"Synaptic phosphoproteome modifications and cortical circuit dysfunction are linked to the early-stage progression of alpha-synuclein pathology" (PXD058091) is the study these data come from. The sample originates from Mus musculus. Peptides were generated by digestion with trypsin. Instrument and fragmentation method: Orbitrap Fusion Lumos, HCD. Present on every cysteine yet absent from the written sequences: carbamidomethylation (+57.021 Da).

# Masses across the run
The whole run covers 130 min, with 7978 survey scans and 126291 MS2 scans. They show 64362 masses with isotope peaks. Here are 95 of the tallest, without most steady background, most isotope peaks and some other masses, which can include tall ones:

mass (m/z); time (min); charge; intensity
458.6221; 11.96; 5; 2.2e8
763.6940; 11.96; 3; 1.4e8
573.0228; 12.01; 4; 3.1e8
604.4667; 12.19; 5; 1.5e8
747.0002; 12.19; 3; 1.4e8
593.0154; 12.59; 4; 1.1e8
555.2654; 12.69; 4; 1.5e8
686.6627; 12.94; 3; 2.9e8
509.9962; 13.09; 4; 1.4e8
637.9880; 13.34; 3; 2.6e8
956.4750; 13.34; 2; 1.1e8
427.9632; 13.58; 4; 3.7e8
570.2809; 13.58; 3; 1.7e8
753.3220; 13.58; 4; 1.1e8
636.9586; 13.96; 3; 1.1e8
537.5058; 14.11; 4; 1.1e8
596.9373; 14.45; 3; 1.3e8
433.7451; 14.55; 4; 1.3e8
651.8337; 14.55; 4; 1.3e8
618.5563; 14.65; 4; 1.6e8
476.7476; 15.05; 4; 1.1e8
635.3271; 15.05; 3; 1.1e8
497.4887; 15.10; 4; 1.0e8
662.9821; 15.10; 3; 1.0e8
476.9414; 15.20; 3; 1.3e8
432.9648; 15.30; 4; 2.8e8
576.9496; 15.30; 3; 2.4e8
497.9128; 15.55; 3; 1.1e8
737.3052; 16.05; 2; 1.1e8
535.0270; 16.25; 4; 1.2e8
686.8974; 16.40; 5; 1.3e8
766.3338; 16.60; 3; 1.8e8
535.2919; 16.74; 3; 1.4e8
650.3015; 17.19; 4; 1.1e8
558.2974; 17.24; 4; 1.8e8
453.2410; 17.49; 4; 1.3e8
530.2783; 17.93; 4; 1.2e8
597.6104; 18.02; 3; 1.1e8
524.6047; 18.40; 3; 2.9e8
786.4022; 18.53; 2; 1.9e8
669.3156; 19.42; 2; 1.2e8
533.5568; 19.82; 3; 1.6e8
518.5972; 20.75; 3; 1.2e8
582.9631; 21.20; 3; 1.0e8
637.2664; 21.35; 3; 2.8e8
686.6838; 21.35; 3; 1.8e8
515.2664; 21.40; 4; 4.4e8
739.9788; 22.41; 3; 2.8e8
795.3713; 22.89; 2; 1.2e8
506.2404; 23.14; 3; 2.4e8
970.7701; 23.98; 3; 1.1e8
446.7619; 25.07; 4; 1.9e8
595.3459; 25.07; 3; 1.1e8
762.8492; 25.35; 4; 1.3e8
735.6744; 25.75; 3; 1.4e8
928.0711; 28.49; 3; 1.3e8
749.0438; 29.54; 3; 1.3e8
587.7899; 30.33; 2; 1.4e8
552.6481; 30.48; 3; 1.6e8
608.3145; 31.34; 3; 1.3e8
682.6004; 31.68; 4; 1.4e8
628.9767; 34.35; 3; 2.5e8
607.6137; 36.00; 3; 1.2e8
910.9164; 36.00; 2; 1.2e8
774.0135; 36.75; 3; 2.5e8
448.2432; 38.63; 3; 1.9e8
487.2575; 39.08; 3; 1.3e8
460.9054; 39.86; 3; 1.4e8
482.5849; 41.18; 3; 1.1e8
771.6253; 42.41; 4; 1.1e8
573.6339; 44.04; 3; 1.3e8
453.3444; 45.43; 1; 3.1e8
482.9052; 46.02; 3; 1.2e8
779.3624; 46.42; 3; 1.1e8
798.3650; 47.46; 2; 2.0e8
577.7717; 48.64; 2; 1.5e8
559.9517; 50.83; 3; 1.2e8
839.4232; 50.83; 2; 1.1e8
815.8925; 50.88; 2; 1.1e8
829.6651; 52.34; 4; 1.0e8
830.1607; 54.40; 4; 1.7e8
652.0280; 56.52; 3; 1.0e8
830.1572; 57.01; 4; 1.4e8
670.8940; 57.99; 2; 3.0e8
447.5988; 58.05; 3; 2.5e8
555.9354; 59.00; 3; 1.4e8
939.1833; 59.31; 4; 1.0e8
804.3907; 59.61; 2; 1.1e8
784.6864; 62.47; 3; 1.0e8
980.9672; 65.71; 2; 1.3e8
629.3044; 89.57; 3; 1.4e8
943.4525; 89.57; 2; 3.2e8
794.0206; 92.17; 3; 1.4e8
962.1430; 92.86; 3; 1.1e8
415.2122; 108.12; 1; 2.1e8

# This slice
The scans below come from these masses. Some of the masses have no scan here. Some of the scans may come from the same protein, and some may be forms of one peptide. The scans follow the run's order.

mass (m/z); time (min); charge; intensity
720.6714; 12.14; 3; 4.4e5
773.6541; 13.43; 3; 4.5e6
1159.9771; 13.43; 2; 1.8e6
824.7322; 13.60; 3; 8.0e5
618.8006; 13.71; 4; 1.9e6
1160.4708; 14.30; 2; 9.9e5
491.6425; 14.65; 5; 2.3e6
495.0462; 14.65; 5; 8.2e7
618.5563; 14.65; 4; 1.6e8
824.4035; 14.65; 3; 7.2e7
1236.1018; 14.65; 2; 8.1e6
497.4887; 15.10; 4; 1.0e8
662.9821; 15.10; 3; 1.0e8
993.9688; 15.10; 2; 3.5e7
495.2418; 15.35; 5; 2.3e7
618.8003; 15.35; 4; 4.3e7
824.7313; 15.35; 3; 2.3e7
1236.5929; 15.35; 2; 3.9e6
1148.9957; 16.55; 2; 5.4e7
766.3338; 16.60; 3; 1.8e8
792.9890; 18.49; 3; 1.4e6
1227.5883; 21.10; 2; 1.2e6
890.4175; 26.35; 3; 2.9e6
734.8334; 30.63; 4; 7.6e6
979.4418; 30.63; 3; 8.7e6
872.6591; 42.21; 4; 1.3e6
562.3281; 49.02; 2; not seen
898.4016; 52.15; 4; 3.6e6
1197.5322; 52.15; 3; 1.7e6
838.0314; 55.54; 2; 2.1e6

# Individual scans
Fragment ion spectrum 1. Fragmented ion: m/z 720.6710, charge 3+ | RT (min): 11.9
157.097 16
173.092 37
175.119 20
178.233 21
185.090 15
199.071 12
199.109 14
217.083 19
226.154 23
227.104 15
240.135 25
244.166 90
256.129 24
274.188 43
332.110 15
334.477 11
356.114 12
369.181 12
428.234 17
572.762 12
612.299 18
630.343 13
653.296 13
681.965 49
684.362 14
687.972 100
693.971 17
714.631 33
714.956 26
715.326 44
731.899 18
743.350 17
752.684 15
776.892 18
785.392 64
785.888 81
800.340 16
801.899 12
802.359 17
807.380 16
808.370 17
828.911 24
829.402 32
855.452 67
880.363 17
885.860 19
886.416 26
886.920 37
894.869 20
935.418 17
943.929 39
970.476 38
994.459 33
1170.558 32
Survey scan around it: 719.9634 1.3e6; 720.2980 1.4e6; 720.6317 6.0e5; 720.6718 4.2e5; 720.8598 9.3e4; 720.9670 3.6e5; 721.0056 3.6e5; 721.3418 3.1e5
Candidate peptides: {"ATTDN[Deamidated]SPSSKAEDGPAKEEPK": 0.95}
Source protein: Neuromodulin (Gap43, P06837)
Fragment matches: 244.166 [y2]; 630.343 [y5]; 855.452 [y8]; 428.234 [y8++]; 970.476 [y9]; 1170.558 [y11]; 785.392 [y15++]; 828.911 [y16++]; 886.416 [y17++]; 943.929 [y18++]; 994.459 [y19++]; 173.092 [b2]; 226.154 [y2-H2O]; 684.362 [y6-NH3]; 935.418 [y18-NH3++]; 256.129 [b3-H2O]; 332.110 [internal-TDN[Deamidated]]; 785.888 [y15++ isotope]; 886.920 [y17++ isotope]

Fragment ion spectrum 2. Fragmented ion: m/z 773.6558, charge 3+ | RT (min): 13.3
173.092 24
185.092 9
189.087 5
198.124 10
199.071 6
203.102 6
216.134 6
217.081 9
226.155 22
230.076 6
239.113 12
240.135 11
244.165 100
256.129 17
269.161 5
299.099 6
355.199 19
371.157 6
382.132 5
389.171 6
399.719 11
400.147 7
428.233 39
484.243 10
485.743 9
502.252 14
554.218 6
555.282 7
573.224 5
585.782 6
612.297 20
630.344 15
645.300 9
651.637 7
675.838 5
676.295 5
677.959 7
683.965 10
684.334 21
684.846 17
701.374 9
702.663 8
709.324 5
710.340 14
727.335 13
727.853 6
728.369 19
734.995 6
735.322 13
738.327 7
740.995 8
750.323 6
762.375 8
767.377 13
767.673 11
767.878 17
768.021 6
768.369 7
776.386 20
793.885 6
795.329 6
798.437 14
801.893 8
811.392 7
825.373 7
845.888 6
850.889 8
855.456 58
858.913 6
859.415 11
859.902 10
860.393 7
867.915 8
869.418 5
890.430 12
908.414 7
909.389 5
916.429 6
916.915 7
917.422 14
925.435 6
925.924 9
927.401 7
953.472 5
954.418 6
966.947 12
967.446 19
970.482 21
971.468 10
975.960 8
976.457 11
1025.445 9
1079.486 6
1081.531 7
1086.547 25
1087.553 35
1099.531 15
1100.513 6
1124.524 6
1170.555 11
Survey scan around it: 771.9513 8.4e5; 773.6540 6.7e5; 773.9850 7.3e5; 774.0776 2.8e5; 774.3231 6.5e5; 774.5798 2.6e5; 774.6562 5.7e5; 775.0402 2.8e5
Relative to scan 1, this peptide measures about 158.95 Da heavier. Shared peaks include that scan's b2, y2, y5, y8, y8++, y9 and y11.
Candidate peptides: {"ATTDNS[Phospho]PSS[Phospho]KAEDGPAKEEPK": 0.65, "ATTDNS[Phospho]PS[Phospho]SKAEDGPAKEEPK": 0.30}
The peaks do not settle the modification site.
Source protein: Neuromodulin (Gap43, P06837)
Fragment matches under the best match: 244.165 [y2]; 502.252 [y4]; 630.344 [y5]; 701.374 [y6]; 798.437 [y7]; 399.719 [y7++]; 855.456 [y8]; 428.233 [y8++]; 970.482 [y9]; 485.743 [y9++]; 1099.531 [y10]; 1170.555 [y11]; 585.782 [y11++]; 825.373 [y15++]; 173.092 [b2]; 389.171 [b4]; 226.155 [y2-H2O]; 355.199 [y3-H2O]; 484.243 [y4-H2O]; 953.472 [y9-NH3]; 1081.531 [y10-H2O]; 684.334 [y13-H3PO4++]; 727.853 [y14-H3PO4++]; 776.386 [y15-H3PO4++]; 859.902 [y16-H3PO4++]; 916.915 [y17-H3PO4++]; 256.129 [b3-H2O]; 371.157 [b4-H2O]; 740.995 [parent-H3PO4+++]; 185.092 [internal-PS]; 189.087 [internal-TD-CO]; 199.071 [internal-TD-H2O]; 203.102 [internal-TT]; 217.081 [internal-TD]; 230.076 [internal-DN]; 917.422 [y17-H3PO4++ isotope]

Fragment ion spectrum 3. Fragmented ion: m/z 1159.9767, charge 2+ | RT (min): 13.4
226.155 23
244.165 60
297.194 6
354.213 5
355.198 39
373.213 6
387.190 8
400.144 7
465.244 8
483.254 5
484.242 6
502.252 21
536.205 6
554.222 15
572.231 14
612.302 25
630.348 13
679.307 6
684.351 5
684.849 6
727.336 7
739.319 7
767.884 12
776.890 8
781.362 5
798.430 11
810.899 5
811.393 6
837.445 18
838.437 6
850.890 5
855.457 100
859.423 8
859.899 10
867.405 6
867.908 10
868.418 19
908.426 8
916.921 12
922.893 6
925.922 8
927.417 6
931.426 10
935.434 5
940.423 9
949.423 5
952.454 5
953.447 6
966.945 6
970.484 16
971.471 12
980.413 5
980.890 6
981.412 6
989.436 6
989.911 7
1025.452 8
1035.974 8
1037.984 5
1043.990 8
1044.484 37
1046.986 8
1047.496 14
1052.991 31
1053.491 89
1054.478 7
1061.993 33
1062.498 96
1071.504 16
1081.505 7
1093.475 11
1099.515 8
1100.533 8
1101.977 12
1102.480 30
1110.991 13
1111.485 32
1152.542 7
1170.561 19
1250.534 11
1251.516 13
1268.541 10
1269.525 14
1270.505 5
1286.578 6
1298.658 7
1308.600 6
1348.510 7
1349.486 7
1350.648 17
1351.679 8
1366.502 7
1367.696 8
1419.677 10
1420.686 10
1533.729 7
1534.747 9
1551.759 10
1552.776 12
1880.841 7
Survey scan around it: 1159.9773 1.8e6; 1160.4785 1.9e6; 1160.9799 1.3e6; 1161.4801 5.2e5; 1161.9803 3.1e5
Relative to scan 1, the neutral mass is about 158.95 Da heavier. Recurring here: that scan's y2, y5, y8, y9 and y11.
Candidate peptides: {"ATTDNS[Phospho]PSS[Phospho]KAEDGPAKEEPK": 0.60, "ATTDNS[Phospho]PS[Phospho]SKAEDGPAKEEPK": 0.15, "ATT[Phospho]DNSPSS[Phospho]KAEDGPAKEEPK": 0.05, "AT[Phospho]TDNSPSS[Phospho]KAEDGPAKEEPK": 0.05}
The peaks do not settle the modification site.
Source protein: Neuromodulin (Gap43, P06837)
Fragment matches under the best match: 244.165 [y2]; 373.213 [y3]; 502.252 [y4]; 630.348 [y5]; 798.430 [y7]; 855.457 [y8]; 970.484 [y9]; 1099.515 [y10]; 1170.561 [y11]; 1298.658 [y12]; 1349.486 [b12]; 226.155 [y2-H2O]; 355.198 [y3-H2O]; 484.242 [y4-H2O]; 684.351 [y6-NH3]; 837.445 [y8-H2O]; 838.437 [y8-NH3]; 953.447 [y9-NH3]; 1081.505 [y10-H2O]; 1152.542 [y11-H2O]; 1367.696 [y13-H3PO4]; 1551.759 [y15-H3PO4]; 859.899 [y16-H3PO4++]; 916.921 [y17-H3PO4++]; 572.231 [b6-H3PO4]; 1366.502 [b13-H3PO4]; 1110.991 [parent-H3PO4++]; 297.194 [internal-PAK]; 354.213 [internal-GPAK]; 387.190 [internal-KEE]; 1111.485 [parent-H3PO4++ isotope]

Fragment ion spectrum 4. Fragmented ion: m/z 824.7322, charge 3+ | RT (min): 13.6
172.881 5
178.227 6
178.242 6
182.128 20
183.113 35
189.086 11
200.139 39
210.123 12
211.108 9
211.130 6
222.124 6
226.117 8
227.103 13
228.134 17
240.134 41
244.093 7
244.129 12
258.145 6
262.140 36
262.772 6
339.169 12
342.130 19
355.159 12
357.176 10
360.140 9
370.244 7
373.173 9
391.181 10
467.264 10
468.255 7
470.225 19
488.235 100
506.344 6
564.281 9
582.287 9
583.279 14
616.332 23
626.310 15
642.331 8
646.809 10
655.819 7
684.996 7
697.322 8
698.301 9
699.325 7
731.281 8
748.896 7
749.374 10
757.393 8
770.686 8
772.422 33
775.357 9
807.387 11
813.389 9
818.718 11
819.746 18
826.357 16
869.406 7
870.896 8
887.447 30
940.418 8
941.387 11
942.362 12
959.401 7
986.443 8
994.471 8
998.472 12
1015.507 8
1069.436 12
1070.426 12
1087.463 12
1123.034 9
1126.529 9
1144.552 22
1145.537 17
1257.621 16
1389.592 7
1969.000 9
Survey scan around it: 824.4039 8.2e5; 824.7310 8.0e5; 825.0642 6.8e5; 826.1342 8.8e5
Candidate peptides: {"QVEKN[Deamidated]DEDQKIEQDGVKPEDK": 0.98}
Source protein: Neuromodulin (Gap43, P06837)
Fragment matches: 262.140 [y2]; 391.181 [y3]; 488.235 [y4]; 616.332 [y5]; 772.422 [y7]; 887.447 [y8]; 1015.507 [y9]; 1144.552 [y10]; 1257.621 [y11]; 757.393 [y13++]; 994.471 [y17++]; 1123.034 [y19++]; 228.134 [b2]; 357.176 [b3]; 959.401 [b8]; 1087.463 [b9]; 244.129 [y2-H2O]; 373.173 [y3-H2O]; 470.225 [y4-H2O]; 998.472 [y9-NH3]; 1126.529 [y10-H2O]; 748.896 [y13-NH3++]; 210.123 [b2-H2O]; 211.108 [b2-NH3]; 339.169 [b3-H2O]; 467.264 [b4-H2O]; 582.287 [b5-H2O]; 583.279 [b5-NH3]; 697.322 [b6-H2O]; 698.301 [b6-NH3]; 826.357 [b7-H2O]; 941.387 [b8-H2O]; 942.362 [b8-NH3]; 1069.436 [b9-H2O]; 1070.426 [b9-NH3]; 655.819 [b11-H2O++]; 870.896 [b15-NH3++]; 200.139 [a2]; 818.718 [parent-H2O+++]; 227.103 [internal-PE]; 240.134 [internal-EK-H2O]; 244.093 [internal-DQ]; 258.145 [internal-EK]; 342.130 [internal-PED]; 370.244 [internal-QKI]

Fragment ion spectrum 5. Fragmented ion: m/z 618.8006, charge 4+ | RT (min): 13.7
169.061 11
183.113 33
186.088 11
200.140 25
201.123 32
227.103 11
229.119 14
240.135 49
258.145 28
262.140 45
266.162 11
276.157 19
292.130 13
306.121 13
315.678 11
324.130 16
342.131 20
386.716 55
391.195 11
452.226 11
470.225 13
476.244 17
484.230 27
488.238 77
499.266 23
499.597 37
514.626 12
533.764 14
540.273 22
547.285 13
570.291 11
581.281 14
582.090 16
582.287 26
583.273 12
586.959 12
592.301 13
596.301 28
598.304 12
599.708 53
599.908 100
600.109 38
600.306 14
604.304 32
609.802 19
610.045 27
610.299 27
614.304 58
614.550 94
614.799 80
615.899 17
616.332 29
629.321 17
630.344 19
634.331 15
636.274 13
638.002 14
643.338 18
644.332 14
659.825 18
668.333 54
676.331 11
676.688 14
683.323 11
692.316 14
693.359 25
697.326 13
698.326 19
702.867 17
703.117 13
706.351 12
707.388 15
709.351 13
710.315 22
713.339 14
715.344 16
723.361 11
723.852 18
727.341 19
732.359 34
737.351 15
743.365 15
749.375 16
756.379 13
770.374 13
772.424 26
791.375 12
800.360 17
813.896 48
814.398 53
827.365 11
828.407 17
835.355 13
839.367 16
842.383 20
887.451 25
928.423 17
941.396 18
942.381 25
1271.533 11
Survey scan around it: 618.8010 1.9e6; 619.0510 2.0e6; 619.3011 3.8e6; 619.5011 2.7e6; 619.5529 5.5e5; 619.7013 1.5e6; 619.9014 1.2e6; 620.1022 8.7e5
Candidate peptides: {"Q[Deamidated]VEKNDEDQKIEQDGVKPEDK": 0.45, "QVEKN[Deamidated]DEDQKIEQDGVKPEDK": 0.40}
The peaks do not settle the modification site.
Source protein: Neuromodulin (Gap43, P06837)
Fragment matches under the best match: 262.140 [y2]; 488.238 [y4]; 616.332 [y5]; 772.424 [y7]; 386.716 [y7++]; 258.145 [y7+++]; 887.451 [y8]; 629.321 [y11++]; 229.119 [b2]; 600.306 [b5]; 470.225 [y4-H2O]; 582.287 [b5-H2O]; 583.273 [b5-NH3]; 941.396 [b8-H2O]; 942.381 [b8-NH3]; 201.123 [a2]; 614.304 [parent-H2O++++]; 614.550 [parent-NH3++++]; 342.131 [internal-PED]; 614.799 [parent-NH3++++ isotope]

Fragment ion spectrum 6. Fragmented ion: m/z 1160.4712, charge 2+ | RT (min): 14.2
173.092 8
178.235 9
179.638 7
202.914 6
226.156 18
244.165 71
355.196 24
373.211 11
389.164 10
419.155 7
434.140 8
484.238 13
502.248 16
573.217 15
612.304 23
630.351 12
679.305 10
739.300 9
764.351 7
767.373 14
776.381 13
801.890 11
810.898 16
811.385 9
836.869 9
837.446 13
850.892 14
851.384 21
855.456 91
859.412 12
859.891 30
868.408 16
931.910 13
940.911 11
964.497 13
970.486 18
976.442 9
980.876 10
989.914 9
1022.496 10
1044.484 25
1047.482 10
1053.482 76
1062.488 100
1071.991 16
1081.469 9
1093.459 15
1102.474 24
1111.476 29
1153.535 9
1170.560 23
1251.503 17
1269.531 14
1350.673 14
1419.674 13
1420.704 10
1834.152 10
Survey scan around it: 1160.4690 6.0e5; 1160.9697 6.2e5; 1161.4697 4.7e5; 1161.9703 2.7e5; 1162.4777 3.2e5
Compared with scan 1, this peptide measures about 159.94 Da heavier. Recurring here: scan 1's b2, y2, y5, y8, y9 and y11.
Candidate peptides: {"ATTDN[Deamidated]S[Phospho]PS[Phospho]SKAEDGPAKEEPK": 0.90}
Source protein: Neuromodulin (Gap43, P06837)
Fragment matches: 244.165 [y2]; 373.211 [y3]; 502.248 [y4]; 630.351 [y5]; 855.456 [y8]; 970.486 [y9]; 1170.560 [y11]; 173.092 [b2]; 389.164 [b4]; 226.156 [y2-H2O]; 355.196 [y3-H2O]; 484.238 [y4-H2O]; 837.446 [y8-H2O]; 1153.535 [y11-NH3]; 776.381 [y15-H3PO4++]; 859.891 [y16-H3PO4++]; 573.217 [b6-H3PO4]; 989.914 [b19-H3PO4++]; 1111.476 [parent-H3PO4++]

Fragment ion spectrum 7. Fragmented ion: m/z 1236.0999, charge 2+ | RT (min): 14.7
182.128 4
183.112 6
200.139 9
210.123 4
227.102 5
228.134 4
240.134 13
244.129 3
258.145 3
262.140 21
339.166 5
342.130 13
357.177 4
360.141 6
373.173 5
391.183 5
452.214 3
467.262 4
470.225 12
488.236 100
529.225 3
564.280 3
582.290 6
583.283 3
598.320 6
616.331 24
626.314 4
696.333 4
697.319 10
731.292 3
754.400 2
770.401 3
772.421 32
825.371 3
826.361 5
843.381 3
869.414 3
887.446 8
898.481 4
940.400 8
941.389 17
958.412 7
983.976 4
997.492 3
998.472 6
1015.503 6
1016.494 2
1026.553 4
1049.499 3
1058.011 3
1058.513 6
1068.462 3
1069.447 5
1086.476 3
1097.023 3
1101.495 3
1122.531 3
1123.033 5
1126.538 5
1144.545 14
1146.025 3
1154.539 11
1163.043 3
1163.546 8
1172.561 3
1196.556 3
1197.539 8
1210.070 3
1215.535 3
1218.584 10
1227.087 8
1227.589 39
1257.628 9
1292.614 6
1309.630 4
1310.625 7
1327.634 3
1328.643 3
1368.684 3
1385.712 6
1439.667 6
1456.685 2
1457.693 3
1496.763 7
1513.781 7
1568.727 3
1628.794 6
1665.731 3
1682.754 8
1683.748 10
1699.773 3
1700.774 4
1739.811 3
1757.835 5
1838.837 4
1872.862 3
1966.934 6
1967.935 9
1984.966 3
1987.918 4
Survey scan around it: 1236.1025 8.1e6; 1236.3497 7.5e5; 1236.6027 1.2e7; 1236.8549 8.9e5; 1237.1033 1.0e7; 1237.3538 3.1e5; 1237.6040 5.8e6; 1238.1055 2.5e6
Compared with scan 4, the neutral mass is about 0.99 Da lighter. Shared peaks include that scan's y3, y4, y5, y7, y8, y9, y10 and y11. Shifted by that mass, divided by the ion's charge: that scan's b8 to 958.412, b9 to 1086.476, y19++ to 1122.531.
Candidate peptides: {"QVEKNDEDQKIEQDGVKPEDK": 0.99}
Source protein: Neuromodulin (Gap43, P06837)
Fragment matches: 262.140 [y2]; 391.183 [y3]; 488.236 [y4]; 616.331 [y5]; 772.421 [y7]; 887.446 [y8]; 1015.503 [y9]; 1144.545 [y10]; 1257.628 [y11]; 1385.712 [y12]; 1513.781 [y13]; 1628.794 [y14]; 1757.835 [y15]; 1872.862 [y16]; 1058.011 [y18++]; 1122.531 [y19++]; 228.134 [b2]; 357.177 [b3]; 843.381 [b7]; 958.412 [b8]; 1086.476 [b9]; 1327.634 [b11]; 1456.685 [b12]; 1699.773 [b14]; 1163.043 [b20++]; 244.129 [y2-H2O]; 373.173 [y3-H2O]; 470.225 [y4-H2O]; 598.320 [y5-H2O]; 754.400 [y7-H2O]; 997.492 [y9-H2O]; 998.472 [y9-NH3]; 1126.538 [y10-H2O]; 1368.684 [y12-NH3]; 1496.763 [y13-NH3]; 1049.499 [y18-NH3++]; 1163.546 [y20-NH3++]; 210.123 [b2-H2O]; 339.166 [b3-H2O]; 467.262 [b4-H2O]; 582.290 [b5-NH3]; 696.333 [b6-H2O]; 697.319 [b6-NH3]; 825.371 [b7-H2O]; 826.361 [b7-NH3]; 940.400 [b8-H2O]; 941.389 [b8-NH3]; 1068.462 [b9-H2O]; 1069.447 [b9-NH3]; 1196.556 [b10-H2O]; 1197.539 [b10-NH3]; 1309.630 [b11-H2O]; 1310.625 [b11-NH3]; 1439.667 [b12-NH3]; 1682.754 [b14-NH3]; 1838.837 [b16-NH3]; 1966.934 [b17-NH3]; 983.976 [b17-NH3++]; 1097.023 [b19-NH3++]; 1154.539 [b20-NH3++]; 200.139 [a2]; 1227.087 [parent-H2O++]; 1227.589 [parent-NH3++]; 227.102 [internal-PE]; 240.134 [internal-EK-H2O]; 258.145 [internal-EK]; 342.130 [internal-PED]; 1058.513 [y18++ isotope]; 1123.033 [y19++ isotope]; 1328.643 [b11 isotope]; 1457.693 [b12 isotope]; 1683.748 [b14-NH3 isotope]; 1700.774 [b14 isotope]; 1967.935 [b17-NH3 isotope]

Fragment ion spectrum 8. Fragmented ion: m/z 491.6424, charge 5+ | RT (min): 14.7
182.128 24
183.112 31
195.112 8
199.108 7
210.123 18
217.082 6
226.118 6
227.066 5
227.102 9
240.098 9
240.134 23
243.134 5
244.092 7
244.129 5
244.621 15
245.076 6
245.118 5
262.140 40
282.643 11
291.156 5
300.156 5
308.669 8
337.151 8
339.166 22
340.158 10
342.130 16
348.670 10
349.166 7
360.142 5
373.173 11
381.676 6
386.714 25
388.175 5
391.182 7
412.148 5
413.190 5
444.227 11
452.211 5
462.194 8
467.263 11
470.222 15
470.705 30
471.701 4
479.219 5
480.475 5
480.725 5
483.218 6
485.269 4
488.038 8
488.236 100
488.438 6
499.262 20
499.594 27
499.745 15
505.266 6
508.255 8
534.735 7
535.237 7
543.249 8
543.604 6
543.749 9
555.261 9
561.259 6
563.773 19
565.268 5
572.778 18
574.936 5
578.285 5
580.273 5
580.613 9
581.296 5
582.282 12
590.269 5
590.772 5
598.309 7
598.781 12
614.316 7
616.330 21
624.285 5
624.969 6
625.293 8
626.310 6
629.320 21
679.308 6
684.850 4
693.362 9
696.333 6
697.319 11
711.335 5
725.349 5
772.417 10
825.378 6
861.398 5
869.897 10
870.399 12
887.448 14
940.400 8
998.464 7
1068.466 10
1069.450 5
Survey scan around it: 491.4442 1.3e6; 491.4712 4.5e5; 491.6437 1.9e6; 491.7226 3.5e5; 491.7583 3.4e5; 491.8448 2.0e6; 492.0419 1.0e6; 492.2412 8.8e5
Against scan 7, the neutral mass is about 17.01 Da lighter. Recurring here: that scan's y2, y3, y4, y5, y7 and y8. Moved by the same mass: that scan's b9 to 1069.450.
Candidate peptides: {"[Gln->pyro-Glu]-QVEKNDEDQKIEQDGVKPEDK": 0.90}
Source protein: Neuromodulin (Gap43, P06837)
Fragment matches: 262.140 [y2]; 391.182 [y3]; 488.236 [y4]; 244.621 [y4++]; 616.330 [y5]; 308.669 [y5++]; 772.417 [y7]; 386.714 [y7++]; 887.448 [y8]; 444.227 [y8++]; 508.255 [y9++]; 572.778 [y10++]; 629.320 [y11++]; 693.362 [y12++]; 505.266 [y13+++]; 543.604 [y14+++]; 624.969 [y16+++]; 582.282 [b5]; 697.319 [b6]; 349.166 [b6++]; 1069.450 [b9]; 870.399 [b15++]; 244.129 [y2-H2O]; 373.173 [y3-H2O]; 470.222 [y4-H2O]; 300.156 [y5-NH3++]; 499.745 [y9-NH3++]; 563.773 [y10-H2O++]; 684.850 [y12-NH3++]; 565.268 [b5-NH3]; 282.643 [b5-H2O++]; 679.308 [b6-H2O]; 340.158 [b6-H2O++]; 462.194 [b8-H2O++]; 590.269 [b10-H2O++]; 711.335 [b12-H2O++]; 183.112 [a2]; 488.038 [parent-H2O^5]; 199.108 [internal-PE-CO]; 217.082 [internal-DE-CO]; 227.066 [internal-DE-H2O]; 227.102 [internal-PE]; 243.134 [internal-IE]; 244.092 [internal-DQ]; 245.076 [internal-DE]; 342.130 [internal-PED]; 485.269 [internal-DQKI]; 590.772 [b10-H2O++ isotope]

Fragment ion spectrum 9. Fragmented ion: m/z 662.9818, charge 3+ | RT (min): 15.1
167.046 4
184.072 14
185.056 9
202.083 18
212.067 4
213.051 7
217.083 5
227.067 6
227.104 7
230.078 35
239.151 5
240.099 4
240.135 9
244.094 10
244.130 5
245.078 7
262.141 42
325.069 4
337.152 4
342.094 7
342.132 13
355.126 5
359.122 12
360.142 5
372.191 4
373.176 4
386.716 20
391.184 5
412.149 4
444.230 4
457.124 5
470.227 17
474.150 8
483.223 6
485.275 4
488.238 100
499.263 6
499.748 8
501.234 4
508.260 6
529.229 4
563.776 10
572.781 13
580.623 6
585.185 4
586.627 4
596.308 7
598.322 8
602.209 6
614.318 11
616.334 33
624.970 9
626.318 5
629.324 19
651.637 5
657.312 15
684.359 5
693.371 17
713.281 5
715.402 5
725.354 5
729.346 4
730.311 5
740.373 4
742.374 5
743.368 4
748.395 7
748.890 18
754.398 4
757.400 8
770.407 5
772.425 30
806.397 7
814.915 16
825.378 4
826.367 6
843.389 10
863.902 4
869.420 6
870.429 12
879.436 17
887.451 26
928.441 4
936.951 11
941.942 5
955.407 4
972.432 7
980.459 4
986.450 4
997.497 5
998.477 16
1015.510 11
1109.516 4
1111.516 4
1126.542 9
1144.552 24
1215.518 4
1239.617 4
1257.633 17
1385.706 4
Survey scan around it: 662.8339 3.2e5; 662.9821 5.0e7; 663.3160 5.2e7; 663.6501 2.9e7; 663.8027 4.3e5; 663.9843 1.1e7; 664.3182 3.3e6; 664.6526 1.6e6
Against scan 7, this peptide measures about 484.26 Da lighter. Recurring here: that scan's y3, y4, y5, y7, y8, y9, y10 and y11. Shifted by that mass: scan 7's b7 to 359.122 (b3 here), b8 to 474.150 (b4 here), b9 to 602.209 (b5 here), b11 to 843.389 (b7 here), b12 to 972.432 (b8 here).
Candidate peptides: {"NDEDQKIEQDGVKPEDK": 0.99}
Source protein: Neuromodulin (Gap43, P06837)
Fragment matches: 262.141 [y2]; 391.184 [y3]; 488.238 [y4]; 616.334 [y5]; 715.402 [y6]; 772.425 [y7]; 386.716 [y7++]; 887.451 [y8]; 444.230 [y8++]; 1015.510 [y9]; 508.260 [y9++]; 1144.552 [y10]; 572.781 [y10++]; 1257.633 [y11]; 629.324 [y11++]; 693.371 [y12++]; 757.400 [y13++]; 814.915 [y14++]; 879.436 [y15++]; 586.627 [y15+++]; 936.951 [y16++]; 624.970 [y16+++]; 230.078 [b2]; 359.122 [b3]; 474.150 [b4]; 602.209 [b5]; 730.311 [b6]; 843.389 [b7]; 972.432 [b8]; 1215.518 [b10]; 244.130 [y2-H2O]; 373.176 [y3-H2O]; 470.227 [y4-H2O]; 598.322 [y5-H2O]; 870.429 [y8-NH3]; 997.497 [y9-H2O]; 998.477 [y9-NH3]; 499.748 [y9-NH3++]; 1126.542 [y10-H2O]; 563.776 [y10-H2O++]; 1239.617 [y11-H2O]; 684.359 [y12-H2O++]; 748.395 [y13-H2O++]; 748.890 [y13-NH3++]; 806.397 [y14-NH3++]; 928.441 [y16-NH3++]; 212.067 [b2-H2O]; 213.051 [b2-NH3]; 342.094 [b3-NH3]; 457.124 [b4-NH3]; 585.185 [b5-NH3]; 713.281 [b6-NH3]; 825.378 [b7-H2O]; 826.367 [b7-NH3]; 955.407 [b8-NH3]; 202.083 [a2]; 657.312 [parent-NH3+++]; 217.083 [internal-DE-CO]; 227.067 [internal-DE-H2O]; 227.104 [internal-PE]; 244.094 [internal-DQ]; 245.078 [internal-DE]; 342.132 [internal-PED]; 372.191 [internal-DQK]; 485.275 [internal-DQKI]; 501.234 [internal-EDQK]

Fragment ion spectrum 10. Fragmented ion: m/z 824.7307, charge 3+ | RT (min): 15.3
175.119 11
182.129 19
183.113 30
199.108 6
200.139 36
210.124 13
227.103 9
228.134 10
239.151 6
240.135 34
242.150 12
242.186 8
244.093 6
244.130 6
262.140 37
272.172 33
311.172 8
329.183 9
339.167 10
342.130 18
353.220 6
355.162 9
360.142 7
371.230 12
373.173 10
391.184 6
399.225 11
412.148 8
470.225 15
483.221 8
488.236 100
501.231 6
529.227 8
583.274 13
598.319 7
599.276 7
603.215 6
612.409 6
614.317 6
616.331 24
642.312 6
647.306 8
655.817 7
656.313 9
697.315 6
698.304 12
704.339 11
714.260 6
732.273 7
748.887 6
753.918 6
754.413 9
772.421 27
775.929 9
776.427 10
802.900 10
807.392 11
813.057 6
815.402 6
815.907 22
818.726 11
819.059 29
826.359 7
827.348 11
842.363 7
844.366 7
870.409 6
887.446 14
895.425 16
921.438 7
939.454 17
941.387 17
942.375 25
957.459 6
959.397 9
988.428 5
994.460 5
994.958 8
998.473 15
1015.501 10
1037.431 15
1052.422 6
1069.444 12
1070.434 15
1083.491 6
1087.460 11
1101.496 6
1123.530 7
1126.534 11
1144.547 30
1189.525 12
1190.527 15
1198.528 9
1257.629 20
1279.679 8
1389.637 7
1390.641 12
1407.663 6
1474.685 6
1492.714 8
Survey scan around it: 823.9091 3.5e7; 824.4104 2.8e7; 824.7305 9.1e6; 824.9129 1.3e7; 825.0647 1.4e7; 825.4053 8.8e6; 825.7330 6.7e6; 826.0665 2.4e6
The same precursor as scan 4, but 2 min later. Recurring here: scan 4's y4, y5, y7, y8, y9, y10, y11 and y17++.
Candidate peptides: {"QVEKN[Deamidated]DEDQKIEQDGVKPEDK": 0.99}
Source protein: Neuromodulin (Gap43, P06837)
Fragment matches: 262.140 [y2]; 391.184 [y3]; 488.236 [y4]; 616.331 [y5]; 772.421 [y7]; 887.446 [y8]; 1015.501 [y9]; 1144.547 [y10]; 1257.629 [y11]; 994.460 [y17++]; 228.134 [b2]; 844.366 [b7]; 959.397 [b8]; 1087.460 [b9]; 244.130 [y2-H2O]; 373.173 [y3-H2O]; 470.225 [y4-H2O]; 598.319 [y5-H2O]; 754.413 [y7-H2O]; 998.473 [y9-NH3]; 1126.534 [y10-H2O]; 748.887 [y13-NH3++]; 210.124 [b2-H2O]; 339.167 [b3-H2O]; 583.274 [b5-NH3]; 697.315 [b6-H2O]; 698.304 [b6-NH3]; 826.359 [b7-H2O]; 827.348 [b7-NH3]; 941.387 [b8-H2O]; 942.375 [b8-NH3]; 1069.444 [b9-H2O]; 1070.434 [b9-NH3]; 1198.528 [b10-NH3]; 599.276 [b10-H2O++]; 655.817 [b11-H2O++]; 656.313 [b11-NH3++]; 842.363 [b14-NH3++]; 200.139 [a2]; 329.183 [a3]; 818.726 [parent-H2O+++]; 819.059 [parent-NH3+++]; 199.108 [internal-PE-CO]; 227.103 [internal-PE]; 242.186 [internal-KI]; 244.093 [internal-DQ]; 342.130 [internal-PED]; 353.220 [internal-KIE-H2O]; 371.230 [internal-KIE]; 501.231 [internal-EDQK]; 994.958 [y17++ isotope]

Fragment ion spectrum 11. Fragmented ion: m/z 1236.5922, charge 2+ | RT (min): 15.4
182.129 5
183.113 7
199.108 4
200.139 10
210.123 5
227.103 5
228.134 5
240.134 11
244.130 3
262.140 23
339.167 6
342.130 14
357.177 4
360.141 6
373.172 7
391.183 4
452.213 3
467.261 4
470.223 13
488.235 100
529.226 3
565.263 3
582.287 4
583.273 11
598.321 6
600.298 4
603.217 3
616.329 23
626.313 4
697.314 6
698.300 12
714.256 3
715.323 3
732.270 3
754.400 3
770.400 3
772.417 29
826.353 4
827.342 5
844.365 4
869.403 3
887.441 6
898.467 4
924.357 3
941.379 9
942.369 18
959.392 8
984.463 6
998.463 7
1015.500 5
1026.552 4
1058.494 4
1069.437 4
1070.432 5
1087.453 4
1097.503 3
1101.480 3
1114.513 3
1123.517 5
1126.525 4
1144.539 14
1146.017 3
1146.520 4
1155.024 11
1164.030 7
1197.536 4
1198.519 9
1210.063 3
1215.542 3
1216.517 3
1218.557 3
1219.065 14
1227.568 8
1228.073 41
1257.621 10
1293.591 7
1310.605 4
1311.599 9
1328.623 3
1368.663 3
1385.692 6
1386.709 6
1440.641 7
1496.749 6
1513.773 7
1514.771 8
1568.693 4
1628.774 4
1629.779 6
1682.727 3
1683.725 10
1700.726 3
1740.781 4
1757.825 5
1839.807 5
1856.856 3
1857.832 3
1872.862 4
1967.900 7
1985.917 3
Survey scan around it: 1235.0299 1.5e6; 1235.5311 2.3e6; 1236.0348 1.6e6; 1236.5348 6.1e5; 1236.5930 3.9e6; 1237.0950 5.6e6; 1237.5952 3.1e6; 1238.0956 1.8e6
Same neutral mass as scan 10, in a different charge state and at about the same time. Shared peaks include scan 10's y3, y4, y5, y7, y8, y9, y10 and y11.
Candidate peptides: {"QVEKN[Deamidated]DEDQKIEQDGVKPEDK": 0.99}
Source protein: Neuromodulin (Gap43, P06837)
Fragment matches: 262.140 [y2]; 391.183 [y3]; 488.235 [y4]; 616.329 [y5]; 772.417 [y7]; 887.441 [y8]; 1015.500 [y9]; 1144.539 [y10]; 1257.621 [y11]; 1513.773 [y13]; 1757.825 [y15]; 1872.862 [y16]; 1058.494 [y18++]; 228.134 [b2]; 357.177 [b3]; 600.298 [b5]; 715.323 [b6]; 844.365 [b7]; 959.392 [b8]; 1087.453 [b9]; 1215.542 [b10]; 1328.623 [b11]; 1856.856 [b16]; 244.130 [y2-H2O]; 373.172 [y3-H2O]; 470.223 [y4-H2O]; 598.321 [y5-H2O]; 754.400 [y7-H2O]; 998.463 [y9-NH3]; 1126.525 [y10-H2O]; 1496.749 [y13-NH3]; 1114.513 [y19-NH3++]; 1164.030 [y20-NH3++]; 210.123 [b2-H2O]; 339.167 [b3-H2O]; 467.261 [b4-H2O]; 582.287 [b5-H2O]; 583.273 [b5-NH3]; 697.314 [b6-H2O]; 698.300 [b6-NH3]; 826.353 [b7-H2O]; 827.342 [b7-NH3]; 941.379 [b8-H2O]; 942.369 [b8-NH3]; 1069.437 [b9-H2O]; 1070.432 [b9-NH3]; 1197.536 [b10-H2O]; 1198.519 [b10-NH3]; 1310.605 [b11-H2O]; 1311.599 [b11-NH3]; 1440.641 [b12-NH3]; 1568.693 [b13-NH3]; 1682.727 [b14-H2O]; 1683.725 [b14-NH3]; 1740.781 [b15-NH3]; 1839.807 [b16-NH3]; 1967.900 [b17-NH3]; 984.463 [b17-NH3++]; 1097.503 [b19-NH3++]; 1155.024 [b20-NH3++]; 200.139 [a2]; 1227.568 [parent-H2O++]; 1228.073 [parent-NH3++]; 199.108 [internal-PE-CO]; 227.103 [internal-PE]; 342.130 [internal-PED]; 1514.771 [y13 isotope]

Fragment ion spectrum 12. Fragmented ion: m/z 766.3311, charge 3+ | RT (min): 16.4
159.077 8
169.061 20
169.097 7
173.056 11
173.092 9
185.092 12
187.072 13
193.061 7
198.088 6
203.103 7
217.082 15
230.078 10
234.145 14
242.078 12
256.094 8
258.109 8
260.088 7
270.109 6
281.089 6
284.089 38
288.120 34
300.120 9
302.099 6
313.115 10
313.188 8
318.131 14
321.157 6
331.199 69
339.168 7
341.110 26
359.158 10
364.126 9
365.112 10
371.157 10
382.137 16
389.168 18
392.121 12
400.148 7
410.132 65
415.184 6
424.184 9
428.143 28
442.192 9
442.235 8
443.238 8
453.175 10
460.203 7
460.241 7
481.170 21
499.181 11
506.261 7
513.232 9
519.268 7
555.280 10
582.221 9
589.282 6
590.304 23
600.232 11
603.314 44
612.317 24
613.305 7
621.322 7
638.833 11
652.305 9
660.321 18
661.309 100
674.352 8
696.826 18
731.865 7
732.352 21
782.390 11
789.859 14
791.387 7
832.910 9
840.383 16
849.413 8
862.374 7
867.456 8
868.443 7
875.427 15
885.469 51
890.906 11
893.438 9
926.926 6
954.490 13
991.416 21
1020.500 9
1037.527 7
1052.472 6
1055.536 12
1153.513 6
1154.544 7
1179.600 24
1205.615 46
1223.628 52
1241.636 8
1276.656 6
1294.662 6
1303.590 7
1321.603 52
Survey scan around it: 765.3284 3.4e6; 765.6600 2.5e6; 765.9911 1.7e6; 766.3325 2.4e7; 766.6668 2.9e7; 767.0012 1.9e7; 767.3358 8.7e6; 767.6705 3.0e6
Candidate peptides: {"EGDGSATTDAAPATS[Phospho]PKAEEPSK": 0.98}
Source protein: Neuromodulin (Gap43, P06837)
Fragment matches: 234.145 [y2]; 331.199 [y3]; 460.241 [y4]; 589.282 [y5]; 660.321 [y6]; 885.469 [y8]; 443.238 [y8++]; 1052.472 [y9]; 1153.513 [y10]; 1321.603 [y12]; 661.309 [y12++]; 696.826 [y13++]; 789.859 [y15++]; 840.383 [y16++]; 890.906 [y17++]; 187.072 [b2]; 302.099 [b3]; 313.188 [y3-H2O]; 442.235 [y4-H2O]; 867.456 [y8-H2O]; 868.443 [y8-NH3]; 954.490 [y9-H3PO4]; 1055.536 [y10-H3PO4]; 1223.628 [y12-H3PO4]; 1303.590 [y12-H2O]; 612.317 [y12-H3PO4++]; 652.305 [y12-H2O++]; 1294.662 [y13-H3PO4]; 791.387 [y16-H3PO4++]; 169.061 [b2-H2O]; 284.089 [b3-H2O]; 341.110 [b4-H2O]; 428.143 [b5-H2O]; 499.181 [b6-H2O]; 600.232 [b7-H2O]; 159.077 [a2]; 169.097 [internal-AP]; 173.056 [internal-GD]; 173.092 [internal-AT]; 185.092 [internal-PS]; 203.103 [internal-TT]; 217.082 [internal-TD]; 230.078 [internal-GDG]; 242.078 [internal-DGS-H2O]; 258.109 [internal-DAA]; 260.088 [internal-DGS]; 270.109 [internal-TDA-H2O]; 288.120 [internal-TDA]; 300.120 [internal-TTD-H2O]; 318.131 [internal-TTD]; 359.158 [internal-TDAA]; 389.168 [internal-ATTD]; 555.280 [internal-PKAEE]

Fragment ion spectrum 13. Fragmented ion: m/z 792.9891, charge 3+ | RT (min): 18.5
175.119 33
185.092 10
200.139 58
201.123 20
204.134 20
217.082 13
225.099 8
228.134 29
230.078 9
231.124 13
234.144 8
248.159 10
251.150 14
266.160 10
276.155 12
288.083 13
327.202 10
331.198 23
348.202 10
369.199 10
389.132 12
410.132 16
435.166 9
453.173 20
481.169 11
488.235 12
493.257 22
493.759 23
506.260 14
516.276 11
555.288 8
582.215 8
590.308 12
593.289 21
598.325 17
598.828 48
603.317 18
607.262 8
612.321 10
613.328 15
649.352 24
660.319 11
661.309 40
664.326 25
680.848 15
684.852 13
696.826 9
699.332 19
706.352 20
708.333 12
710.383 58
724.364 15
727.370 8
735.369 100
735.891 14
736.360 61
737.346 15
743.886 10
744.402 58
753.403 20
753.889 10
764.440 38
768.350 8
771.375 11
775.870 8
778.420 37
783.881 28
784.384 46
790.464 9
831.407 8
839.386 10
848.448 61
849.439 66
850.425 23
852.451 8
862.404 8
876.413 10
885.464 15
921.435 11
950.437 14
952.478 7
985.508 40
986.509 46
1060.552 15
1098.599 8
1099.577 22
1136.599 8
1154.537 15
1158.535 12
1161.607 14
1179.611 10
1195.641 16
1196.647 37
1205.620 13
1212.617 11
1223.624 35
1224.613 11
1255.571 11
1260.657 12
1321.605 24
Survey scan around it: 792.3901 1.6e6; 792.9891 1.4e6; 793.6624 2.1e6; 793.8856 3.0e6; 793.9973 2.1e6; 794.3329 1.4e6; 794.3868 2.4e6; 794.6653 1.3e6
Candidate peptides: {"EGDGS[Phospho]ATTDAAPATS[Phospho]PKAEEPSK": 0.45, "EGDGSAT[Phospho]TDAAPATS[Phospho]PKAEEPSK": 0.20, "EGDGSATT[Phospho]DAAPATS[Phospho]PKAEEPSK": 0.10, "EGDGS[Phospho]ATTDAAPAT[Phospho]SPKAEEPSK": 0.10}
The peaks do not settle the modification site.
Source protein: Neuromodulin (Gap43, P06837)
Fragment matches under the best match: 234.144 [y2]; 331.198 [y3]; 660.319 [y6]; 885.464 [y8]; 1321.605 [y12]; 661.309 [y12++]; 696.826 [y13++]; 771.375 [y7-NH3]; 1223.624 [y12-H3PO4]; 612.321 [y12-H3PO4++]
Probably mixed in: GDDTPLHLAASHGHR [z=2] - 175.119 [y1]; 288.083 [b3]; 369.199 [y3]; 389.132 [b4]; 506.260 [y4]; 593.289 [y5]; 664.326 [y6]; 735.369 [y7]; 848.448 [y8]; 985.508 [y9]; 1098.599 [y10]; 1195.641 [y11]

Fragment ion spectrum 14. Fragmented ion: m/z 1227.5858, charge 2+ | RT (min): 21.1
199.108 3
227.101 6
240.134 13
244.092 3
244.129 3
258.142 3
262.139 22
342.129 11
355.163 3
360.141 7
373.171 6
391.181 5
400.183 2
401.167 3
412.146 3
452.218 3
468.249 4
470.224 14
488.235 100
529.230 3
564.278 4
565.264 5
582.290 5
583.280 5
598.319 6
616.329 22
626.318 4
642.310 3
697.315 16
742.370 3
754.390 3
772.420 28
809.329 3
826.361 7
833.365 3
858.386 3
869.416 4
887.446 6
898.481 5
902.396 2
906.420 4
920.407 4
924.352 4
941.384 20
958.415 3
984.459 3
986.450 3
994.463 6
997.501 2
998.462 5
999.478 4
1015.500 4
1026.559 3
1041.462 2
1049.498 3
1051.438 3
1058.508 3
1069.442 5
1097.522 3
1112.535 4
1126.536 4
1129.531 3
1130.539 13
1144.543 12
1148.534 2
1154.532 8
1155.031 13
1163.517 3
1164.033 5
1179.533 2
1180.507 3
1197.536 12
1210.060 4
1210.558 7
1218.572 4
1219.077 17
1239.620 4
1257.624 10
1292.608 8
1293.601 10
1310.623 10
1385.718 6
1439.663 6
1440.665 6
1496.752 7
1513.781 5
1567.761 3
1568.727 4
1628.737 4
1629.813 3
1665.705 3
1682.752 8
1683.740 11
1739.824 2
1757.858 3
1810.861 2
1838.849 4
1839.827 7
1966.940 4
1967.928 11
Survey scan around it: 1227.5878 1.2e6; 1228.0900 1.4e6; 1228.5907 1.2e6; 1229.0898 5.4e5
The same neutral mass as scan 8, at another charge, but 6 min later. The peaks in common include that scan's b6, b9, y2, y3, y4, y5, y7 and y8.
Candidate peptides: {"[Gln->pyro-Glu]-QVEKNDEDQKIEQDGVKPEDK": 0.99}
Source protein: Neuromodulin (Gap43, P06837)
Fragment matches: 262.139 [y2]; 391.181 [y3]; 488.235 [y4]; 616.329 [y5]; 772.420 [y7]; 887.446 [y8]; 1015.500 [y9]; 1144.543 [y10]; 1257.624 [y11]; 1385.718 [y12]; 1513.781 [y13]; 1757.858 [y15]; 468.249 [b4]; 582.290 [b5]; 697.315 [b6]; 826.361 [b7]; 941.384 [b8]; 1069.442 [b9]; 1197.536 [b10]; 1310.623 [b11]; 1439.663 [b12]; 1682.752 [b14]; 1838.849 [b16]; 1966.940 [b17]; 1154.532 [b20++]; 244.129 [y2-H2O]; 373.171 [y3-H2O]; 470.224 [y4-H2O]; 598.319 [y5-H2O]; 997.501 [y9-H2O]; 1126.536 [y10-H2O]; 1239.620 [y11-H2O]; 1496.752 [y13-NH3]; 1739.824 [y15-H2O]; 1049.498 [y18-NH3++]; 564.278 [b5-H2O]; 565.264 [b5-NH3]; 809.329 [b7-NH3]; 924.352 [b8-NH3]; 1051.438 [b9-H2O]; 1179.533 [b10-H2O]; 1180.507 [b10-NH3]; 1292.608 [b11-H2O]; 1293.601 [b11-NH3]; 1665.705 [b14-NH3]; 833.365 [b14-NH3++]; 1218.572 [parent-H2O++]; 1219.077 [parent-NH3++]; 199.108 [internal-PE-CO]; 227.101 [internal-PE]; 240.134 [internal-EK-H2O]; 244.092 [internal-DQ]; 258.142 [internal-EK]; 342.129 [internal-PED]; 400.183 [internal-QDGV]; 1155.031 [b20++ isotope]; 1440.665 [b12 isotope]

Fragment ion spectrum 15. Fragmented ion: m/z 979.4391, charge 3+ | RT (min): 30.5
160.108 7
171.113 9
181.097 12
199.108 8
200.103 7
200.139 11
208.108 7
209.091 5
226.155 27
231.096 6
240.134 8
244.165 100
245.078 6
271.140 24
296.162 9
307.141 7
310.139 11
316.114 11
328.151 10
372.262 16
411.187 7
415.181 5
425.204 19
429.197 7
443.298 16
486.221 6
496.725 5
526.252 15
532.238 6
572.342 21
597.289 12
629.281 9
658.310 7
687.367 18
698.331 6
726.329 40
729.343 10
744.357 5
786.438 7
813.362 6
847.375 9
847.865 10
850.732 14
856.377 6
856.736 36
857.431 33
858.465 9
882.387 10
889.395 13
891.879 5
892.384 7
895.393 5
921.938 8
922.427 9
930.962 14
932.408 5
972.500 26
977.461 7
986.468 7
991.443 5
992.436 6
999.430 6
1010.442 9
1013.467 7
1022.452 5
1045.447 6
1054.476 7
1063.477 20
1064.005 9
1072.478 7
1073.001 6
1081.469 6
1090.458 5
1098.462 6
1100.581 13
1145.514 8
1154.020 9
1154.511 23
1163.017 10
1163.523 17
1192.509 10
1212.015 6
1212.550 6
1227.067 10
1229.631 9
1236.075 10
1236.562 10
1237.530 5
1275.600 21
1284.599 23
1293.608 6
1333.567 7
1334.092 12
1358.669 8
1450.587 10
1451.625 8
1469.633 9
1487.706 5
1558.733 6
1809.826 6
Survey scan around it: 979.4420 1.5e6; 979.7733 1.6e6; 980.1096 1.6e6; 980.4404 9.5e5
Candidate peptides: {"AAQPPTETAES[Phospho]SQAEEEKDAVDEAKPK": 0.50, "AAQPPTETAESS[Phospho]QAEEEKDAVDEAKPK": 0.45}
The peaks do not settle the modification site.
Source protein: Neuromodulin (Gap43, P06837)
Fragment matches under the best match: 244.165 [y2]; 372.262 [y3]; 443.298 [y4]; 572.342 [y5]; 687.367 [y6]; 786.438 [y7]; 972.500 [y9]; 1100.581 [y10]; 1229.631 [y11]; 1358.669 [y12]; 1487.706 [y13]; 744.357 [y13++]; 1558.733 [y14]; 1333.567 [y24++]; 889.395 [y24+++]; 271.140 [b3]; 226.155 [y2-H2O]; 921.938 [y17-H3PO4++]; 986.468 [y18-H3PO4++]; 1236.075 [y23-H3PO4++]; 1284.599 [y24-H3PO4++]; 991.443 [b19-H3PO4++]; 296.162 [internal-PPT]; 310.139 [internal-PTE-H2O]; 316.114 [internal-DEA]; 328.151 [internal-PTE]; 415.181 [internal-AVDE]; 425.204 [internal-PPTE]; 429.197 [internal-PTET]; 526.252 [internal-PPTET]; 597.289 [internal-PPTETA]; 629.281 [internal-PTETAE]

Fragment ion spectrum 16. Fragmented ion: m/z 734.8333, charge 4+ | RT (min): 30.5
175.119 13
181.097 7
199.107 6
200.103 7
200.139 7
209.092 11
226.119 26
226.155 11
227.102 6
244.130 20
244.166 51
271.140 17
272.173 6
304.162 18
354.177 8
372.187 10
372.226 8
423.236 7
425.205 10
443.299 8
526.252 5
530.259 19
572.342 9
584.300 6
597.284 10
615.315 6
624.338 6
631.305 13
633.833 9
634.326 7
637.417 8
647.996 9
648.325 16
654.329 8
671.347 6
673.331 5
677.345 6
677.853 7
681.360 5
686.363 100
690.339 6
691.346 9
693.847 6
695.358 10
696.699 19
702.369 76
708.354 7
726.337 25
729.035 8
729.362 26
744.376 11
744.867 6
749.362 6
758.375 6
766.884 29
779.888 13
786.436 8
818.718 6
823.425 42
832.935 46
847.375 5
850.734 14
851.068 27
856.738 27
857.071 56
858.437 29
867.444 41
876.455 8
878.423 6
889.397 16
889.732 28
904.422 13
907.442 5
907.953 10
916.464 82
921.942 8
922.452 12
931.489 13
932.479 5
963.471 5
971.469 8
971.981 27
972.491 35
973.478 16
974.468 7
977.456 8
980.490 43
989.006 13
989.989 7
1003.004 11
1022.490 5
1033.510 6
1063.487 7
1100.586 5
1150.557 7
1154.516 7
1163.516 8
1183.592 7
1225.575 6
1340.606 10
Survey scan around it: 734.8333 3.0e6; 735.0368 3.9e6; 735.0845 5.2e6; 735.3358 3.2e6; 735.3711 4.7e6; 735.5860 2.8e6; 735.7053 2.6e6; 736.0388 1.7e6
Candidate peptides: {"AAQPPTETAESS[Phospho]QAEEEKDAVDEAKPK": 0.65, "AAQPPTETAES[Phospho]SQAEEEKDAVDEAKPK": 0.15}
The peaks do not settle the modification site.
Source protein: Neuromodulin (Gap43, P06837)
Fragment matches under the best match: 244.166 [y2]; 443.299 [y4]; 572.342 [y5]; 786.436 [y7]; 972.491 [y9]; 1100.586 [y10]; 615.315 [y11++]; 744.376 [y13++]; 779.888 [y14++]; 889.397 [y24+++]; 271.140 [b3]; 226.155 [y2-H2O]; 878.423 [y16-H3PO4++]; 921.942 [y17-H3PO4++]; 889.732 [y24+++ isotope]; 922.452 [y17-H3PO4++ isotope]

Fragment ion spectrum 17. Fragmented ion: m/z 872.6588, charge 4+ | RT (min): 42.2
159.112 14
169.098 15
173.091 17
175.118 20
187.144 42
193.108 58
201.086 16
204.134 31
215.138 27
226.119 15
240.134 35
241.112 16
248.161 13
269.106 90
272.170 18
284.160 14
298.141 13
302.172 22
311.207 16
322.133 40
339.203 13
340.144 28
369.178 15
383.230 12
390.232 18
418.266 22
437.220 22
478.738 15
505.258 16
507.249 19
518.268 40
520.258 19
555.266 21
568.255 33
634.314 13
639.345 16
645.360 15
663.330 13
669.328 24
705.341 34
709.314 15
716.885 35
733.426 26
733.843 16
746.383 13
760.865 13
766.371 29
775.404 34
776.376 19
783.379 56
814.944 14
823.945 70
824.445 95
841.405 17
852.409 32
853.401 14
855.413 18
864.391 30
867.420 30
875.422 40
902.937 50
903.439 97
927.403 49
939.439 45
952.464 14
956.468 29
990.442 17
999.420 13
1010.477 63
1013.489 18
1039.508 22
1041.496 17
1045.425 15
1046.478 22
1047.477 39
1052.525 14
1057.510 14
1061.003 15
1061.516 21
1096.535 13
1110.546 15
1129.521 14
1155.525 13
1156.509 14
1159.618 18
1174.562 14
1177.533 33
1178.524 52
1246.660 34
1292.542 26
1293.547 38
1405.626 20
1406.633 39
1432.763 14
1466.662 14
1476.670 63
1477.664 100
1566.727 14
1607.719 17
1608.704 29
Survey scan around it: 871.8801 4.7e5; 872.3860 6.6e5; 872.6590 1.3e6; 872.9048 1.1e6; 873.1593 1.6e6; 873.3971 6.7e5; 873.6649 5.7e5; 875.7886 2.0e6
Candidate peptides: {"AEDGPAKEEPKQADVPAAVTDAAATT[Phospho]PAAEDAATK": 0.98}
Source protein: Neuromodulin (Gap43, P06837)
Fragment matches: 248.161 [y2]; 390.232 [y4]; 505.258 [y5]; 634.314 [y6]; 705.341 [y7]; 776.376 [y8]; 437.220 [y9++]; 1096.535 [y33+++]; 201.086 [b2]; 669.328 [b7]; 927.403 [b9]; 1466.662 [b14]; 733.843 [b14++]; 783.379 [b15++]; 867.420 [b17++]; 902.937 [b18++]; 952.464 [b19++]; 302.172 [y3-NH3]; 855.413 [y9-H2O]; 956.468 [y10-H3PO4]; 478.738 [y10-H3PO4++]; 1057.510 [y11-H3PO4]; 173.091 [a2]; 903.439 [b18++ isotope]

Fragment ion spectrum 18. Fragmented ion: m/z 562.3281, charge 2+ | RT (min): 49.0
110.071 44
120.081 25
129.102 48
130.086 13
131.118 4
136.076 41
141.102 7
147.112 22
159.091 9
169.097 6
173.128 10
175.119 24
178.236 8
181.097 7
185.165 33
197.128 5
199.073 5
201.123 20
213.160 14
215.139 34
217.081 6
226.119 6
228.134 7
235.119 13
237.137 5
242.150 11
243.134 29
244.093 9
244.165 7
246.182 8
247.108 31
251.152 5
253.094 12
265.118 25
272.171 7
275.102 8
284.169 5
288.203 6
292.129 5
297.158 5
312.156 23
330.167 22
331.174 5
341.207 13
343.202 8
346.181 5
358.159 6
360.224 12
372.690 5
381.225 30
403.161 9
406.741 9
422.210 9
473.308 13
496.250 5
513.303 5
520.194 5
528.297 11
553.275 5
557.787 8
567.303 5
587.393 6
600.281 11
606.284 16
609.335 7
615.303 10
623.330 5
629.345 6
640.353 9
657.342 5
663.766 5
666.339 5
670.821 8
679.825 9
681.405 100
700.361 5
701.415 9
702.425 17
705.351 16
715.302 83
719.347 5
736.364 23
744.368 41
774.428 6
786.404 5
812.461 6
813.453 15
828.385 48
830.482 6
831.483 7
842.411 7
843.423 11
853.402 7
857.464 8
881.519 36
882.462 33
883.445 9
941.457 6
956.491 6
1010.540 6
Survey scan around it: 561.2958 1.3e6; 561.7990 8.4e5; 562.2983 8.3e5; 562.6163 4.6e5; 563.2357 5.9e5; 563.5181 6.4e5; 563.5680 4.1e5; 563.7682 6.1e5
Candidate peptides: {"LESLPAQLPR": 0.95}
Source protein: Oligodendrocyte-myelin glycoprotein (Omg, Q63912)
Fragment matches: 175.119 [y1]; 272.171 [y2]; 681.405 [y6]; 341.207 [y6++]; 881.519 [y8]; 243.134 [b2]; 330.167 [b3]; 284.169 [y5-NH3++]; 312.156 [b3-H2O]; 215.139 [a2]; 297.158 [internal-PAQ]
Probably mixed in: DRVNDDLISEFPHK [z=3] - 147.112 [y1]; 381.225 [y3]; 528.297 [y4]; 715.302 [b6]; 744.368 [y6]; 828.385 [b7]

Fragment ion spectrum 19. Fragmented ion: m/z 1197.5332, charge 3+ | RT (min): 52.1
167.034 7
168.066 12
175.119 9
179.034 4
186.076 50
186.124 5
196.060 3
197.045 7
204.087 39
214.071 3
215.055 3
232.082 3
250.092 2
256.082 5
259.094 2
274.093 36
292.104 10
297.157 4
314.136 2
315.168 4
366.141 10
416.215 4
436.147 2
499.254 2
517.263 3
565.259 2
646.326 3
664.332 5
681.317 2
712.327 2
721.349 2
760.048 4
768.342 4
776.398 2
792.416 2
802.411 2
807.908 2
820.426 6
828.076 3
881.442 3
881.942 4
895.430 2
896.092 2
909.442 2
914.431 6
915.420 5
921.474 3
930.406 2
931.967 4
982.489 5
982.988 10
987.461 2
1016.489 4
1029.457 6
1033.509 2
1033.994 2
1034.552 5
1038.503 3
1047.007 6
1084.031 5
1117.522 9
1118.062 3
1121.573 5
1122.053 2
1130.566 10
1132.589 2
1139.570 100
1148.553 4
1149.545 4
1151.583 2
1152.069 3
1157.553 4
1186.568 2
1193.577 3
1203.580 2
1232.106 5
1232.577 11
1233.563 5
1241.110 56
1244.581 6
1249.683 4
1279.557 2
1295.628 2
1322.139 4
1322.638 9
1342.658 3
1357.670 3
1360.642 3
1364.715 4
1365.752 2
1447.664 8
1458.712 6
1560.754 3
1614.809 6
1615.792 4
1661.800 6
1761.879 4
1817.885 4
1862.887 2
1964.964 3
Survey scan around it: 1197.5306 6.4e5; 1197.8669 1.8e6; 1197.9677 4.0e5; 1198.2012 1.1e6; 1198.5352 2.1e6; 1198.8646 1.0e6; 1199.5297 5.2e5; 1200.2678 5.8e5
Candidate peptides: {"GKETTFGVTLSKDTTFSSTDR with O-linked sugar of composition HexNAc2Hex2NeuAc2 (+1312.455 Da) (unlocalised)": 0.90}
Source protein: Oligodendrocyte-myelin glycoprotein (Omg, Q63912)
Fragment matches: 175.119 [y1]; 565.259 [y5]; 712.327 [y6]; 914.431 [y8]; 1029.457 [y9]; 1157.553 [y10]; 1244.581 [y11]; 1357.670 [y12]; 1458.712 [y13]; 1614.809 [y15]; 807.908 [y15++]; 1761.879 [y16]; 881.442 [y16++]; 1862.887 [y17]; 931.967 [y17++]; 982.489 [y18++]; 1047.007 [y19++]; 186.124 [b2]; 315.168 [b3]; 416.215 [b4]; 517.263 [b5]; 664.332 [b6]; 721.349 [b7]; 820.426 [b8]; 921.474 [b9]; 1034.552 [b10]; 1121.573 [b11]; 1249.683 [b12]; 1364.715 [b13]; 1038.503 [y19-NH3++]; 297.157 [b3-H2O]; 499.254 [b5-H2O]; 646.326 [b6-H2O]; 802.411 [b8-H2O]; 168.066 [HexNAc-2H2O]; 186.076 [HexNAc-H2O]; 204.087 [HexNAc]; 274.093 [NeuAc-H2O]; 292.104 [NeuAc]; 366.141 [HexHexNAc]; 760.048 [Y0+++]; 1139.570 [Y0++]; 1241.110 [Y1++]; 881.942 [y16++ isotope]; 982.988 [y18++ isotope]

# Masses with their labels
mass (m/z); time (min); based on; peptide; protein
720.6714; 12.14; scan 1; ATTDN[Deamidated]SPSSKAEDGPAKEEPK; Gap43
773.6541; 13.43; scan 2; ATTDNS[Phospho]PSS[Phospho]KAEDGPAKEEPK (site uncertain); Gap43
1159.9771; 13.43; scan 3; ATTDNS[Phospho]PSS[Phospho]KAEDGPAKEEPK (site uncertain); Gap43
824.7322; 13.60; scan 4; QVEKN[Deamidated]DEDQKIEQDGVKPEDK; Gap43
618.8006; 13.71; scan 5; Q[Deamidated]VEKNDEDQKIEQDGVKPEDK (site uncertain); Gap43
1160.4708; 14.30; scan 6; ATTDN[Deamidated]S[Phospho]PS[Phospho]SKAEDGPAKEEPK; Gap43
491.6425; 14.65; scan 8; [Gln->pyro-Glu]-QVEKNDEDQKIEQDGVKPEDK; Gap43
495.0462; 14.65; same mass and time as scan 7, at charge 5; QVEKNDEDQKIEQDGVKPEDK; Gap43
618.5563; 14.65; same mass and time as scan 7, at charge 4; QVEKNDEDQKIEQDGVKPEDK; Gap43
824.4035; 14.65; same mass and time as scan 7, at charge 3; QVEKNDEDQKIEQDGVKPEDK; Gap43
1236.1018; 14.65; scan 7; QVEKNDEDQKIEQDGVKPEDK; Gap43
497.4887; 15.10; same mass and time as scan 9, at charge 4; NDEDQKIEQDGVKPEDK; Gap43
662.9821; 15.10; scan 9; NDEDQKIEQDGVKPEDK; Gap43
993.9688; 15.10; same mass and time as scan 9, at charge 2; NDEDQKIEQDGVKPEDK; Gap43
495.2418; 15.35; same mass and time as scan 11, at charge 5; QVEKN[Deamidated]DEDQKIEQDGVKPEDK; Gap43
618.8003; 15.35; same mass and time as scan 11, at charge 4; QVEKN[Deamidated]DEDQKIEQDGVKPEDK; Gap43
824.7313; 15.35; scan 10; QVEKN[Deamidated]DEDQKIEQDGVKPEDK; Gap43
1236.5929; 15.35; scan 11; QVEKN[Deamidated]DEDQKIEQDGVKPEDK; Gap43
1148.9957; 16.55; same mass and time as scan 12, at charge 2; EGDGSATTDAAPATS[Phospho]PKAEEPSK; Gap43
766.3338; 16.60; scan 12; EGDGSATTDAAPATS[Phospho]PKAEEPSK; Gap43
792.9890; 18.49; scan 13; EGDGS[Phospho]ATTDAAPATS[Phospho]PKAEEPSK (site uncertain); Gap43
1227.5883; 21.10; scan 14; [Gln->pyro-Glu]-QVEKNDEDQKIEQDGVKPEDK; Gap43
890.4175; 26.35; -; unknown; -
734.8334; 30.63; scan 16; AAQPPTETAESS[Phospho]QAEEEKDAVDEAKPK (site uncertain); Gap43
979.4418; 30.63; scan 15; AAQPPTETAES[Phospho]SQAEEEKDAVDEAKPK (site uncertain); Gap43
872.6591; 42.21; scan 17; AEDGPAKEEPKQADVPAAVTDAAATT[Phospho]PAAEDAATK; Gap43
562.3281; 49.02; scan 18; LESLPAQLPR; Omg
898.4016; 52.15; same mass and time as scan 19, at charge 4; GKETTFGVTLSKDTTFSSTDR with O-linked sugar of composition HexNAc2Hex2NeuAc2 (+1312.455 Da) (unlocalised); Omg
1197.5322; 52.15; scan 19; GKETTFGVTLSKDTTFSSTDR with O-linked sugar of composition HexNAc2Hex2NeuAc2 (+1312.455 Da) (unlocalised); Omg
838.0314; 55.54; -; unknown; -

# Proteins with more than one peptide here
- Scans 1, 2, 3, 4, 5, 6, 7, 8, 9, 10, 11, 12, 13, 14, 15, 16 and 17: 6 peptides of Neuromodulin (Gap43, P06837). These scans cover residues 10-30, 82-104 and 137-208 of its 227 residues.
- Scans 18 and 19: 2 peptides of Oligodendrocyte-myelin glycoprotein (Omg, Q63912). These scans cover residues 90-99 and 309-329 of its 440 residues.